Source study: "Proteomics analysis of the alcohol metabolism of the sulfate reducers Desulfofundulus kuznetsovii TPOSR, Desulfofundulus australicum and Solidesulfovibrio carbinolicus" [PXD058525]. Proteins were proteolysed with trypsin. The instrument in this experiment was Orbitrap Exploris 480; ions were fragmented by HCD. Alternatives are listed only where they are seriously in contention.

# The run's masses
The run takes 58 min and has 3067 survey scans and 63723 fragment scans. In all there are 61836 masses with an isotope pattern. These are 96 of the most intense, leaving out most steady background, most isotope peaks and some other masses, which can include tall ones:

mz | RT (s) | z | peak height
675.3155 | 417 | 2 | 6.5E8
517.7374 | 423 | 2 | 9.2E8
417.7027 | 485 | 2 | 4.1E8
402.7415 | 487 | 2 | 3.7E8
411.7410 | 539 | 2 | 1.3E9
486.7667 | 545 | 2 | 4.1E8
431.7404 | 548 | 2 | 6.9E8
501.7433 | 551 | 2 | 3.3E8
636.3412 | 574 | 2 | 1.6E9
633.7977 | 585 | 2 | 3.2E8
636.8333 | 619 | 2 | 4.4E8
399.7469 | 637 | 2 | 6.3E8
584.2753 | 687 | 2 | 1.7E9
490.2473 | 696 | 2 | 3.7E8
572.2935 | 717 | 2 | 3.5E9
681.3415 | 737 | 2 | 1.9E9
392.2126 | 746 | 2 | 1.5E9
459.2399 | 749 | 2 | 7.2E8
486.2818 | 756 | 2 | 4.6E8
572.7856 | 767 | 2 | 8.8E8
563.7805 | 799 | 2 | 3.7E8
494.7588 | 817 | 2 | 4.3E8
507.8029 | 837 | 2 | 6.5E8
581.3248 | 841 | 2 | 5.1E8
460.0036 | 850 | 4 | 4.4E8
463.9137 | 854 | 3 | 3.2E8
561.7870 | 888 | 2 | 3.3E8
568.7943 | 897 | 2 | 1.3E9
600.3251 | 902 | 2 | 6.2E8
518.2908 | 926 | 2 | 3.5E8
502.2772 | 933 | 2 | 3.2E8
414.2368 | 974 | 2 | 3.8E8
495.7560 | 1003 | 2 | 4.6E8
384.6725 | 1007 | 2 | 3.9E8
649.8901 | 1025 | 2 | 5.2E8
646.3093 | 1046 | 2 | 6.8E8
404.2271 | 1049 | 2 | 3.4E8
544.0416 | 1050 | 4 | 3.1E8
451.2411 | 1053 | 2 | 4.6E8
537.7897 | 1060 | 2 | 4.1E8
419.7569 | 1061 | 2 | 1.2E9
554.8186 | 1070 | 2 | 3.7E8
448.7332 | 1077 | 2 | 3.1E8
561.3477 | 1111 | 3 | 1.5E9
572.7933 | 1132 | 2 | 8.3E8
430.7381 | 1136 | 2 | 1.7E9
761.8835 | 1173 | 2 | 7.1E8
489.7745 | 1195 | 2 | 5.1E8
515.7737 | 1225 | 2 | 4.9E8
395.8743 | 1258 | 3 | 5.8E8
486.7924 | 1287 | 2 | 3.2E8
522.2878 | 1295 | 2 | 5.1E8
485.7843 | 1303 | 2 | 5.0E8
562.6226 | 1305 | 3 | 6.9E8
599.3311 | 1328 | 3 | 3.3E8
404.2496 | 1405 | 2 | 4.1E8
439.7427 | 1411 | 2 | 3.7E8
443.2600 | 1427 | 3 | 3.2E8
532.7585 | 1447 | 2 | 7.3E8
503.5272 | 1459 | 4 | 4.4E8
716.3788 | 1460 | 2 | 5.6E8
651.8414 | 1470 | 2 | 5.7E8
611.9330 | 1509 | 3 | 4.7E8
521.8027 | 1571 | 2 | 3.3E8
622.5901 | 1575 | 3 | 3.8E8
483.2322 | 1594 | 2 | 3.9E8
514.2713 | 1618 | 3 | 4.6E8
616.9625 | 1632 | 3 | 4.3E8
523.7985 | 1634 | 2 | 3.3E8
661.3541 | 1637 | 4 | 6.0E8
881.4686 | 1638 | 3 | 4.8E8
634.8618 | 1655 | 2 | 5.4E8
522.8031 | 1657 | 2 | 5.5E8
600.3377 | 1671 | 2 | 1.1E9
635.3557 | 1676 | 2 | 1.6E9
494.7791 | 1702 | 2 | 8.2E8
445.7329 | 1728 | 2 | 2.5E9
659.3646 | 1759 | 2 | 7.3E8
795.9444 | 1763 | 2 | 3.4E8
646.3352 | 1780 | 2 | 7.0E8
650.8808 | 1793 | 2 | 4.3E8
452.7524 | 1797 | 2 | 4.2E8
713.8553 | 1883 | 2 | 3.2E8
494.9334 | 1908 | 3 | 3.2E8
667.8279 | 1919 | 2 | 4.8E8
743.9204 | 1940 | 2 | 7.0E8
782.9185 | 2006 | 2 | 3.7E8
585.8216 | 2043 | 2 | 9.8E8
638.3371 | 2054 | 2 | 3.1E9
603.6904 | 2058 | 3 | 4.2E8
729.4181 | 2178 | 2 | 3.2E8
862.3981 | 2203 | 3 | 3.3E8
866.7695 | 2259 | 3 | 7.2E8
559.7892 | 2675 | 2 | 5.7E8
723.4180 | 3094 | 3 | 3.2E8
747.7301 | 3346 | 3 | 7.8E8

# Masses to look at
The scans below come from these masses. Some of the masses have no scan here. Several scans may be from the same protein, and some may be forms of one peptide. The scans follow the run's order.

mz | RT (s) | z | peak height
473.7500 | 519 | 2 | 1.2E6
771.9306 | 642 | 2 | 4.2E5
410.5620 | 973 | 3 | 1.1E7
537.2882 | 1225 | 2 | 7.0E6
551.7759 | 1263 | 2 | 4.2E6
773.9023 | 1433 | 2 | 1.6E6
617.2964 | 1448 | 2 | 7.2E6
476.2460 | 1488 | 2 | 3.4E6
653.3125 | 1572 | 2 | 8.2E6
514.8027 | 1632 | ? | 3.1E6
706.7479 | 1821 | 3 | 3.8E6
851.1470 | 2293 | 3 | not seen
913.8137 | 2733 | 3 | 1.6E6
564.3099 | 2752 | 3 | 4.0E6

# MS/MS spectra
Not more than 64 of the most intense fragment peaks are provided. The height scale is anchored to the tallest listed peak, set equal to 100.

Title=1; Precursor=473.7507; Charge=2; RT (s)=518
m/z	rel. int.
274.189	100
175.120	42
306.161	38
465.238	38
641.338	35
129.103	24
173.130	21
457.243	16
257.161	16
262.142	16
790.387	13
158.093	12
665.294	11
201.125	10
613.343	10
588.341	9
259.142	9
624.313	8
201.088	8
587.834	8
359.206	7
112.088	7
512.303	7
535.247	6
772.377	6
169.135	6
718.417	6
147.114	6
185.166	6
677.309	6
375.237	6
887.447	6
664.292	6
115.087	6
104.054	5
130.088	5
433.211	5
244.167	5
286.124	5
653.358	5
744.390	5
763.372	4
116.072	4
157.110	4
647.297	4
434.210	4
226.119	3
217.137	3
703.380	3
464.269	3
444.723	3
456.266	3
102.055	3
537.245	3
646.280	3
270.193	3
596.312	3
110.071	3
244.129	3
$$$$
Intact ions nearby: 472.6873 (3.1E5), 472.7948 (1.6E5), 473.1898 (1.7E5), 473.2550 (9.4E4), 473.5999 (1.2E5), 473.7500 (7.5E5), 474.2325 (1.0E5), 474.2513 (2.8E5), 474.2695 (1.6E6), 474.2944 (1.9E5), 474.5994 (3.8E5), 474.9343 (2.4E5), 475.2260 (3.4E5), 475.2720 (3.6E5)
First choice: RLNQEMR
Reliability: 95%
Also possible: n/a
Source protein: Uncharacterized protein (C3Y92_10690, A0A4P6HKB6, Solidesulfovibrio carbinolicus)
Assigned peaks: 175.120 y1+ +R, 306.161 y2+ +M, 677.309 y5+ +NQE, 790.387 y6+ +L, 270.193 b2+ +RL, 512.303 b4+ +NQ, 641.338 b5+ +E, 772.377 b6+ +M, 157.110 y1-H2O+, 158.093 y1-NH3+, 624.313 b5-NH3+, 613.343 a5+, 465.238 prec-NH3++, 102.055 Imm-E, 104.054 Imm-M, 112.088 Imm-R-NH3

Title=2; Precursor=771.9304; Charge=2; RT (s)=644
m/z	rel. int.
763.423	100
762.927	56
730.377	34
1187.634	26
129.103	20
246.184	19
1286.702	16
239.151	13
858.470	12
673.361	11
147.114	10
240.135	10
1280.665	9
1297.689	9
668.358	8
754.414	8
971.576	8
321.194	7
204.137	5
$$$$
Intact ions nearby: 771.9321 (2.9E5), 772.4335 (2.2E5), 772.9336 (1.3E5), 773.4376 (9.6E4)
First choice: QKVSELKGPQSDVK
Reliability: 99%
Also possible: n/a
Source protein: Uncharacterized protein (C3Y92_10690, A0A4P6HKB6, Solidesulfovibrio carbinolicus)
Assigned peaks: 147.114 y1+ +K, 246.184 y2+ +V, 673.361 y6+, 730.377 y7+ +G, 858.470 y8+ +K, 971.576 y9+ +L, 1187.634 y11+ +SE, 1286.702 y12+ +V, 1297.689 b12+, 129.103 y1-H2O+, 239.151 b2-H2O+, 240.135 b2-NH3+, 668.358 b6-NH3+, 1280.665 b12-NH3+, 762.927 prec-H2O++, 763.423 prec-NH3++

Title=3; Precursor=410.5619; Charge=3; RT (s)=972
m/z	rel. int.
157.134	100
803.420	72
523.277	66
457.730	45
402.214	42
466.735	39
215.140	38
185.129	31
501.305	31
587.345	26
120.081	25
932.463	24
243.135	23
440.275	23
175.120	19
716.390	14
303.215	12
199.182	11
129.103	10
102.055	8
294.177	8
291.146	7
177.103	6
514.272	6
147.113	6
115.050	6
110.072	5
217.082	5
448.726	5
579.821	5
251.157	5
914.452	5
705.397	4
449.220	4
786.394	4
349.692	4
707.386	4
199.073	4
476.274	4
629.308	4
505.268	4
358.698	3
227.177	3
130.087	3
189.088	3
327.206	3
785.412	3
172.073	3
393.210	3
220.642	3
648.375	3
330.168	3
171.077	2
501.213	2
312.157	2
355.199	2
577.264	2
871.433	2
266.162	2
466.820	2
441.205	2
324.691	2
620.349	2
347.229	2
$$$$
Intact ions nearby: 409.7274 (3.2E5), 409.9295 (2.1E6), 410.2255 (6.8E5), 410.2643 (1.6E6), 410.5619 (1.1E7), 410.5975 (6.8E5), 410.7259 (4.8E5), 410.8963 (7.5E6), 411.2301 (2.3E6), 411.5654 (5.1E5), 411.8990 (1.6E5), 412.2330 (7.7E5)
First choice: ALLESEFHKR
Reliability: 99%
Also possible: n/a
Source protein: Uncharacterized protein (C3Y92_10690, A0A4P6HKB6, Solidesulfovibrio carbinolicus)
Assigned peaks: 175.120 y1+ +R, 303.215 y2+ +K, 440.275 y3+ +H, 220.642 y3++, 587.345 y4+ +F, 294.177 y4++, 716.390 y5+ +E, 358.698 y5++, 803.420 y6+ +S, 402.214 y6++, 932.463 y7+ +E, 466.735 y7++, 523.277 y8++ +L, 579.821 y9++ +L, 185.129 b2+ +AL, 349.692 y5-H2O++, 785.412 y6-H2O+, 786.394 y6-NH3+, 393.210 y6-H2O++, 914.452 y7-H2O+, 457.730 y7-H2O++, 514.272 y8-H2O++, 157.134 a2+, 189.088 int(ES-CO), 199.073 int(ES-H2O), 199.182 int(LL-CO), 215.140 int(LE-CO), 217.082 int(ES), 227.177 int(LL), 243.135 int(LE), 266.162 int(HK), 312.157 int(LES-H2O), 330.168 int(LES), 501.213 int(SEFH), 102.055 Imm-E, 110.072 Imm-H, 120.081 Imm-F

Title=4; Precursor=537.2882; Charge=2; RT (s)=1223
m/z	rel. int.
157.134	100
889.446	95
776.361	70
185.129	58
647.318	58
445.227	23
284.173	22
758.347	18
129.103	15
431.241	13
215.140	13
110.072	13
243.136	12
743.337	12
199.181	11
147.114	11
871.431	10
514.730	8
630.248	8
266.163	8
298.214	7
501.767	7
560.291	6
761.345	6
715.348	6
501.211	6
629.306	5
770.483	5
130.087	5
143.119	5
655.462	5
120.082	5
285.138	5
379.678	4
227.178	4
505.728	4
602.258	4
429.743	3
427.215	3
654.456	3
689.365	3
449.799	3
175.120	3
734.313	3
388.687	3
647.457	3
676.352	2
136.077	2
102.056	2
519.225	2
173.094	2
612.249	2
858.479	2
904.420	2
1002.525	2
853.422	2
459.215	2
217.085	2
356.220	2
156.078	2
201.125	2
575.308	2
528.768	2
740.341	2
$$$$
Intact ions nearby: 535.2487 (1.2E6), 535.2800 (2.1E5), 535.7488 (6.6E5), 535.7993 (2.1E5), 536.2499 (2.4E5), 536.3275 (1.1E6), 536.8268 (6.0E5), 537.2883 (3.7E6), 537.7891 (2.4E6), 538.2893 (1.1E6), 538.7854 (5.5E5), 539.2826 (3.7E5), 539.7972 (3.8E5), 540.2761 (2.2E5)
Compared with scan 3, the neutral mass is about 156.10 Da lighter. Recurring here: that scan's b2+. Moved by the same mass: that scan's y2+ to 147.114 (y1+ here), y3+ to 284.173 (y2+ here), y4+ to 431.241 (y3+ here), y5+ to 560.291 (y4+ here), y6+ to 647.318 (y5+ here).
First choice: ALLESEFHK
Reliability: 99%
Also possible: n/a
Source protein: Uncharacterized protein (C3Y92_10690, A0A4P6HKB6, Solidesulfovibrio carbinolicus)
Assigned peaks: 147.114 y1+ +K, 284.173 y2+ +H, 431.241 y3+ +F, 560.291 y4+ +E, 647.318 y5+ +S, 776.361 y6+ +E, 388.687 y6++, 889.446 y7+ +L, 445.227 y7++, 1002.525 y8+ +L, 501.767 y8++, 185.129 b2+ +AL, 298.214 b3+ +L, 129.103 y1-H2O+, 130.087 y1-NH3+, 266.163 y2-H2O+, 629.306 y5-H2O+, 758.347 y6-H2O+, 379.678 y6-H2O++, 871.431 y7-H2O+, 157.134 a2+, 199.181 int(LL-CO), 215.140 int(LE-CO), 217.085 int(ES), 227.178 int(LL), 243.136 int(LE), 285.138 int(FH), 356.220 int(LLE), 501.211 int(SEFH), 102.056 Imm-E, 110.072 Imm-H, 120.082 Imm-F

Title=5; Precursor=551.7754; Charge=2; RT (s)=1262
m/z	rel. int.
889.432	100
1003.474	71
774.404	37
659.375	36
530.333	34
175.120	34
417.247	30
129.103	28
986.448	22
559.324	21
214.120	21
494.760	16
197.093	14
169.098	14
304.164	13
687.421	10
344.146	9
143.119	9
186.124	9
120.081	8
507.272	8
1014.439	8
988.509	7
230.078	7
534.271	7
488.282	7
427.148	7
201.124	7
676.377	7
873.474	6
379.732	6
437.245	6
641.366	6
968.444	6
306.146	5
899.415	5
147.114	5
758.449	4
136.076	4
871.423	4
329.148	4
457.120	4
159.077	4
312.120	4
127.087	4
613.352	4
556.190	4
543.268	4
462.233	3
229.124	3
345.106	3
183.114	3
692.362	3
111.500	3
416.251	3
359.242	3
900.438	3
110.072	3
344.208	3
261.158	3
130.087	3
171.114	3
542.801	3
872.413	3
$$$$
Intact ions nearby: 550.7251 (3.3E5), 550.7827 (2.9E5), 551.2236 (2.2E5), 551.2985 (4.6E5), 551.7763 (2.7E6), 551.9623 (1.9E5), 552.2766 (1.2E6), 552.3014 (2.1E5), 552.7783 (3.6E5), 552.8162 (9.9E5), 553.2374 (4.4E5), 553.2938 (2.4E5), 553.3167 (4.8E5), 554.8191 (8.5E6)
First choice: VNDDELLER
Reliability: 99%
Also possible: n/a
Source protein: Uncharacterized protein (C3Y92_10690, A0A4P6HKB6, Solidesulfovibrio carbinolicus)
Assigned peaks: 175.120 y1+ +R, 304.164 y2+ +E, 417.247 y3+ +L, 530.333 y4+ +L, 659.375 y5+ +E, 774.404 y6+ +D, 889.432 y7+ +D, 1003.474 y8+ +N, 214.120 b2+ +VN, 329.148 b3+ +D, 641.366 y5-H2O+, 871.423 y7-H2O+, 872.413 y7-NH3+, 986.448 y8-NH3+, 197.093 b2-NH3+, 312.120 b3-NH3+, 427.148 b4-NH3+, 556.190 b5-NH3+, 186.124 a2+, 543.268 prec-NH3++, 230.078 int(ND), 345.106 int(NDD)

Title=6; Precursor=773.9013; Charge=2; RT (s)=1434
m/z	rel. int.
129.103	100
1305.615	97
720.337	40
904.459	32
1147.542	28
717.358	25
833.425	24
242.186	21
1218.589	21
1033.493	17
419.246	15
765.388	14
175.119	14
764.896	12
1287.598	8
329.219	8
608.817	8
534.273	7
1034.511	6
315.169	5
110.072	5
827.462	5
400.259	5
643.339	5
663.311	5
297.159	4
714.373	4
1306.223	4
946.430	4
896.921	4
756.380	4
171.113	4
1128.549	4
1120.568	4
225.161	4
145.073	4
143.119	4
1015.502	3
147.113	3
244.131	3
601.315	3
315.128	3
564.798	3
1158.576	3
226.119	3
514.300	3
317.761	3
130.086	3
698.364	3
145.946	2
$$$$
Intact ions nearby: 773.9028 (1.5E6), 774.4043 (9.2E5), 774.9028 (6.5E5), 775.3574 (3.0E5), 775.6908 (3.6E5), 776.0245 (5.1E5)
First choice: LKSANEALGEDLMR
Reliability: 99%
Also possible: n/a
Source protein: Uncharacterized protein (C3Y92_10690, A0A4P6HKB6, Solidesulfovibrio carbinolicus)
Assigned peaks: 175.119 y1+ +R, 419.246 y3+ +LM, 534.273 y4+ +D, 663.311 y5+ +E, 720.337 y6+ +G, 833.425 y7+ +L, 904.459 y8+ +A, 1033.493 y9+ +E, 1147.542 y10+ +N, 1218.589 y11+ +A, 1305.615 y12+ +S, 717.358 y13++ +K, 242.186 b2+ +LK, 329.219 b3+ +S, 400.259 b4+ +A, 514.300 b5+ +N, 643.339 b6+ +E, 714.373 b7+ +A, 827.462 b8+ +L, 1128.549 b11+ +GED, 1015.502 y9-H2O+, 1287.598 y12-H2O+, 225.161 b2-NH3+, 764.896 prec-H2O++, 765.388 prec-NH3++, 143.119 int(LG-CO), 171.113 int(LG)

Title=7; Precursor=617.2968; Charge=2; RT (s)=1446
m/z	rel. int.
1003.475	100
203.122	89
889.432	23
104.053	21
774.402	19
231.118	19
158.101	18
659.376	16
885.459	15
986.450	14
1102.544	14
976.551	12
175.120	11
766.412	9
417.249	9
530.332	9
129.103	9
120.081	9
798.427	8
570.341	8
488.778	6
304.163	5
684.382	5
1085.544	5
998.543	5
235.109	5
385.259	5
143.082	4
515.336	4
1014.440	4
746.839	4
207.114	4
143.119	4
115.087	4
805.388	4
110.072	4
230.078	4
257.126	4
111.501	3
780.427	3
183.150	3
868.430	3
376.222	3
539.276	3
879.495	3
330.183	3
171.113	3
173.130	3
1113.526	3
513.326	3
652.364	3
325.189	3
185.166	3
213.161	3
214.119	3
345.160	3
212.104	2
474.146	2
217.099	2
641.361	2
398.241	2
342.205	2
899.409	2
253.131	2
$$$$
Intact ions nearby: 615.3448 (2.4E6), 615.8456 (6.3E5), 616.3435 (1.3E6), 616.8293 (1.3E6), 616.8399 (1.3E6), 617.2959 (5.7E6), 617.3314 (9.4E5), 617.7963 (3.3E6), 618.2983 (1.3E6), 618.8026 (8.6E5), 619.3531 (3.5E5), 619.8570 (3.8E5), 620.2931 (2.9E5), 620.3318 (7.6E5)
Against scan 5, the neutral mass is about 131.04 Da heavier. The peaks in common include that scan's y1+, y2+, y3+, y4+, y5+, y6+, y7+ and y8+. Shifted by that mass: that scan's b2+ to 345.160 (b3+ here).
First choice: MVNDDELLER
Reliability: 99%
Also possible: n/a
Source protein: Uncharacterized protein (C3Y92_10690, A0A4P6HKB6, Solidesulfovibrio carbinolicus)
Assigned peaks: 175.120 y1+ +R, 304.163 y2+ +E, 417.249 y3+ +L, 530.332 y4+ +L, 659.376 y5+ +E, 774.402 y6+ +D, 889.432 y7+ +D, 1003.475 y8+ +N, 1102.544 y9+ +V, 231.118 b2+ +MV, 345.160 b3+ +N, 641.361 y5-H2O+, 986.450 y8-NH3+, 203.122 a2+, 214.119 int(VN), 230.078 int(ND), 474.146 int(NDDE), 104.053 Imm-M
Another precursor seems to contribute: AANPINLYGATK (2+), giving 143.082 b2+, 257.126 b3+, 376.222 y4+, 766.412 y7+, 879.495 y8+, 976.551 y9+

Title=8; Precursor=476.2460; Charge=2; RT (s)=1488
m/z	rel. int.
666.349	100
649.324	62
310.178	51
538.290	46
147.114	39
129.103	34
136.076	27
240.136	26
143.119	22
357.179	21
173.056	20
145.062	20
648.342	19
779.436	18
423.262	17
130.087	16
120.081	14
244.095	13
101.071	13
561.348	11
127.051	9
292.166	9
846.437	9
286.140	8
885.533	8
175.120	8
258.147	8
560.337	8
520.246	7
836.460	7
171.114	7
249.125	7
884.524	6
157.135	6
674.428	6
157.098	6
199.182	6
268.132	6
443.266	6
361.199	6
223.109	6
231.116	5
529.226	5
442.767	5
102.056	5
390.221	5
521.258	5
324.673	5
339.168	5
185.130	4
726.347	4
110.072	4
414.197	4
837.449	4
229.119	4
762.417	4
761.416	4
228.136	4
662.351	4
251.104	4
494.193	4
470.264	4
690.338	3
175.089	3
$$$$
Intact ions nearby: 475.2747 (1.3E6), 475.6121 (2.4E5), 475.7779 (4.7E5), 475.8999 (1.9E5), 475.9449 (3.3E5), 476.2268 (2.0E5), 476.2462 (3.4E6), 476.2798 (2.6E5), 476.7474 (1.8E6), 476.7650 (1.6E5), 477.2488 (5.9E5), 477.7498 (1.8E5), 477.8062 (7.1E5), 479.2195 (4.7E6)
First choice: DGLQDIYK
Reliability: 99%
Also possible: n/a
Source protein: Uncharacterized protein (C3Y92_10690, A0A4P6HKB6, Solidesulfovibrio carbinolicus)
Assigned peaks: 147.114 y1+ +K, 310.178 y2+ +Y, 423.262 y3+ +I, 538.290 y4+ +D, 666.349 y5+ +Q, 779.436 y6+ +L, 390.221 y6++, 836.460 y7+ +G, 173.056 b2+ +DG, 286.140 b3+ +L, 414.197 b4+ +Q, 529.226 b5+ +D, 129.103 y1-H2O+, 130.087 y1-NH3+, 292.166 y2-H2O+, 521.258 y4-NH3+, 648.342 y5-H2O+, 649.324 y5-NH3+, 324.673 y5-H2O++, 761.416 y6-H2O+, 268.132 b3-H2O+, 145.062 a2+, 258.147 a3+, 143.119 int(GL-CO), 171.114 int(GL), 229.119 int(DI), 244.095 int(QD), 357.179 int(LQD), 470.264 int(LQDI), 520.246 int(QDIY), 101.071 Imm-Q, 136.076 Imm-Y

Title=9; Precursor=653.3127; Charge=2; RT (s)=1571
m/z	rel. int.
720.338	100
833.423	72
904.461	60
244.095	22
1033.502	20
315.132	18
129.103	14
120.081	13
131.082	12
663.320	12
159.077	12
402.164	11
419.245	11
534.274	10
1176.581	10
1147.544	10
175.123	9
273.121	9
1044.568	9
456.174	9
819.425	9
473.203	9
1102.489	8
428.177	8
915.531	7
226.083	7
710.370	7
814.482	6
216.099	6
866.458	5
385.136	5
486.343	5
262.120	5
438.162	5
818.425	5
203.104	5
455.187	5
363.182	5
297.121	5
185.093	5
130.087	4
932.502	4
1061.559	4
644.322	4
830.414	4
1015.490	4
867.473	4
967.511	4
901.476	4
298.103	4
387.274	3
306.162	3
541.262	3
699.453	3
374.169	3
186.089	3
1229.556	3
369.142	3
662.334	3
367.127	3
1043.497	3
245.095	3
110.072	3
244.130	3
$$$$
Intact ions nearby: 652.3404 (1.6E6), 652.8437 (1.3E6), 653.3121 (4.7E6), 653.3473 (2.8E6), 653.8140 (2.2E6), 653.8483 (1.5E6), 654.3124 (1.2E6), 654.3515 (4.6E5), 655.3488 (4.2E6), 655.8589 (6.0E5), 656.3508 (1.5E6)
Compared with scan 6, the neutral mass is about 241.18 Da lighter. Recurring here: scan 6's y3+, y4+, y5+, y6+, y7+, y8+, y9+ and y10+. Shifted by that mass: that scan's b4+ to 159.077 (b2+ here), b5+ to 273.121 (b3+ here), b6+ to 402.164 (b4+ here), b7+ to 473.203 (b5+ here).
First choice: SANEALGEDLMR
Reliability: 99%
Also possible: n/a
Source protein: Uncharacterized protein (C3Y92_10690, A0A4P6HKB6, Solidesulfovibrio carbinolicus)
Assigned peaks: 306.162 y2+ +MR, 419.245 y3+ +L, 534.274 y4+ +D, 663.320 y5+ +E, 720.338 y6+ +G, 833.423 y7+ +L, 904.461 y8+ +A, 1033.502 y9+ +E, 1147.544 y10+ +N, 159.077 b2+ +SA, 273.121 b3+ +N, 402.164 b4+ +E, 473.203 b5+ +A, 1015.490 y9-H2O+, 385.136 b4-NH3+, 455.187 b5-H2O+, 456.174 b5-NH3+, 131.082 a2+, 374.169 a4+, 186.089 int(AN), 216.099 int(NE-CO), 226.083 int(NE-H2O), 244.095 int(NE), 297.121 int(ANE-H2O), 315.132 int(ANE)

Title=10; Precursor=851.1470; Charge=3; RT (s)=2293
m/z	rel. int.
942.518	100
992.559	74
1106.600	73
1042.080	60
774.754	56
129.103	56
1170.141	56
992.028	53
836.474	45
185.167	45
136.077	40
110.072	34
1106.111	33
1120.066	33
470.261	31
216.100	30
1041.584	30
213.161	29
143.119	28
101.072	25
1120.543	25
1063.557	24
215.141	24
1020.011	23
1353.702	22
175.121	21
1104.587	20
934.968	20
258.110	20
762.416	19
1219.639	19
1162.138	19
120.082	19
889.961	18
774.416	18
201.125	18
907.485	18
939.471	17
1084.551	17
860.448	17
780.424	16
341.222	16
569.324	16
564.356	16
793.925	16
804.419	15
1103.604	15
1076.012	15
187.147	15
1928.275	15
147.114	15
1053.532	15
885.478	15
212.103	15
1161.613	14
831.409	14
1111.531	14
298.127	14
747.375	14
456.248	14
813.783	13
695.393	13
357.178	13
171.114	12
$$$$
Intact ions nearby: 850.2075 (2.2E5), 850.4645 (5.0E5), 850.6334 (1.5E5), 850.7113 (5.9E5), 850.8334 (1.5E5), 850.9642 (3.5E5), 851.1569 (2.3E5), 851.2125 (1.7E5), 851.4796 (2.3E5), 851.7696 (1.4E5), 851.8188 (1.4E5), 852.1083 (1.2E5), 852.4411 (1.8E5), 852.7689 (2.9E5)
First choice: IVQEVVPDLRESIGATIEKEVAR
Reliability: 90%
Also possible: n/a
Source protein: Uncharacterized protein (C3Y92_10690, A0A4P6HKB6, Solidesulfovibrio carbinolicus)
Assigned peaks: 175.121 y1+ +R, 836.474 y15++, 942.518 y17++ +PD, 1041.584 y19++ +VV, 1106.111 y20++ +E, 1170.141 y21++ +Q, 780.424 y21+++, 213.161 b2+ +IV, 341.222 b3+ +Q, 470.261 b4+ +E, 569.324 b5+ +V, 456.248 y4-H2O+, 885.478 y16-NH3++, 1161.613 y21-NH3++, 185.167 a2+, 357.178 int(VQE), 101.072 Imm-Q, 1042.080 y19++ isotope

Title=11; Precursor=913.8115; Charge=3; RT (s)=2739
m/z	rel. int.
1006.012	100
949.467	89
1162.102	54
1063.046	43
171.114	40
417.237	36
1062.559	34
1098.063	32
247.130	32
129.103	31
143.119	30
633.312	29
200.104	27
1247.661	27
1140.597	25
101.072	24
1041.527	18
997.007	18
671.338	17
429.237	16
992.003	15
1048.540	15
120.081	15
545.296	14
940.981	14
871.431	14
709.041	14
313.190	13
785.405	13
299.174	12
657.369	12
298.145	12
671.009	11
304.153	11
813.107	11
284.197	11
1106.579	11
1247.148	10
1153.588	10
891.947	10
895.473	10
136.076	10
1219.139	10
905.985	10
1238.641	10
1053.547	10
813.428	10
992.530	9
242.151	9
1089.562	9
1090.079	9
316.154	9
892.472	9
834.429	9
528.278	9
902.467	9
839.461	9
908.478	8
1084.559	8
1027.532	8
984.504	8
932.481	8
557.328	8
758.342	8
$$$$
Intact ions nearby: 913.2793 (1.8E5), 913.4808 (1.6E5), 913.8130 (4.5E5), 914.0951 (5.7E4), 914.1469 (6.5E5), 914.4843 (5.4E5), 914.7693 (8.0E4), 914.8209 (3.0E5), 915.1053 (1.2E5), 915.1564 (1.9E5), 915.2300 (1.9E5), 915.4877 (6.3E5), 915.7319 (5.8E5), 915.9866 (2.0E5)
First choice: VSELKGPQSDVKQGDVDDLLAQLGLD
Reliability: 99%
Also possible: n/a
Source protein: Uncharacterized protein (C3Y92_10690, A0A4P6HKB6, Solidesulfovibrio carbinolicus)
Assigned peaks: 247.130 y2+ +LD, 304.153 y3+ +G, 417.237 y4+ +L, 545.296 y5+ +Q, 316.154 b3+ +VSE, 429.237 b4+ +L, 557.328 b5+ +K, 839.461 b8+ +GPQ, 1041.527 b10+ +SD, 1140.597 b11+ +V, 834.429 b16++, 891.947 b17++ +D, 949.467 b18++ +D, 1006.012 b19++ +L, 1062.559 b20++ +L, 1098.063 b21++ +A, 1162.102 b22++ +Q, 1247.148 b24++ +LG, 528.278 y5-NH3+, 298.145 b3-H2O+, 908.478 b9-H2O+, 997.007 b19-H2O++, 1053.547 b20-H2O++, 1089.562 b21-NH3++, 1153.588 b22-NH3++, 1238.641 b24-NH3++, 143.119 int(LG-CO), 171.114 int(LG), 200.104 int(AQ), 242.151 int(QL), 284.197 int(LGL), 299.174 int(QLG), 313.190 int(LAQ), 101.072 Imm-Q

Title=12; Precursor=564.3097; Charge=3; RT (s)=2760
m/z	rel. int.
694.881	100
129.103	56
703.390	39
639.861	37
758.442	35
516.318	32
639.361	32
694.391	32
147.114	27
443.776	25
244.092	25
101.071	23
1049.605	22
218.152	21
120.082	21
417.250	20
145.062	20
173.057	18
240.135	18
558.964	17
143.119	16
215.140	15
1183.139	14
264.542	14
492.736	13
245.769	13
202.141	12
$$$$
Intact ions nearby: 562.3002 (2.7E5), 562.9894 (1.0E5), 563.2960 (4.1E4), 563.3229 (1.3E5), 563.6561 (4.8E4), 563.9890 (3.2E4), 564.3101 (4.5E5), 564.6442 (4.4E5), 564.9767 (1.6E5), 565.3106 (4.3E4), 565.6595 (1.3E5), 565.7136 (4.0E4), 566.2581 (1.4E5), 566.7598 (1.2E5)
Compared with scan 8, the neutral mass is about 739.43 Da heavier. The peaks in common include scan 8's b2+ and y1+. Shifted by that mass: that scan's y2+ to 1049.605 (y9+ here).
First choice: DGLQDIYKEIVQAAK
Reliability: 99%
Also possible: n/a
Source protein: Uncharacterized protein (C3Y92_10690, A0A4P6HKB6, Solidesulfovibrio carbinolicus)
Assigned peaks: 147.114 y1+ +K, 218.152 y2+ +A, 417.250 y4+ +QA, 516.318 y5+ +V, 758.442 y7+ +EI, 443.776 y8++ +K, 1049.605 y9+ +Y, 639.361 y11++ +DI, 703.390 y12++ +Q, 173.057 b2+ +DG, 129.103 y1-H2O+, 694.391 y12-H2O++, 694.881 y12-NH3++, 145.062 a2+, 101.071 Imm-Q, 639.861 y11++ isotope

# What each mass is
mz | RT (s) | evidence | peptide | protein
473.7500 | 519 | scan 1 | RLNQEMR | Uncharacterized protein (A0A4P6HKB6)
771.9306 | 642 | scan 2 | QKVSELKGPQSDVK | Uncharacterized protein (A0A4P6HKB6)
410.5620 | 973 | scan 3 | ALLESEFHKR | Uncharacterized protein (A0A4P6HKB6)
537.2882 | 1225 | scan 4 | ALLESEFHK | Uncharacterized protein (A0A4P6HKB6)
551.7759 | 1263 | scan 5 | VNDDELLER | Uncharacterized protein (A0A4P6HKB6)
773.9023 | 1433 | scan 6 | LKSANEALGEDLMR | Uncharacterized protein (A0A4P6HKB6)
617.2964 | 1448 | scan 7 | MVNDDELLER | Uncharacterized protein (A0A4P6HKB6)
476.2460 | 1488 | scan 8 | DGLQDIYK | Uncharacterized protein (A0A4P6HKB6)
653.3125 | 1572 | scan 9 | SANEALGEDLMR | Uncharacterized protein (A0A4P6HKB6)
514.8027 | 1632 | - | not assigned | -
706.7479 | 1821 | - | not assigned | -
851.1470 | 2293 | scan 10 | IVQEVVPDLRESIGATIEKEVAR | Uncharacterized protein (A0A4P6HKB6)
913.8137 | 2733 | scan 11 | VSELKGPQSDVKQGDVDDLLAQLGLD | Uncharacterized protein (A0A4P6HKB6)
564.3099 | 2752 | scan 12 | DGLQDIYKEIVQAAK | Uncharacterized protein (A0A4P6HKB6)

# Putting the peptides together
- Scans 1, 2, 3, 4, 5, 6, 7, 8, 9, 10, 11 and 12: 12 peptides of Uncharacterized protein (C3Y92_10690, A0A4P6HKB6, Solidesulfovibrio carbinolicus). These scans cover residues 1-10, 15-37, 42-72, 147-160 and 220-247 of its 247 residues.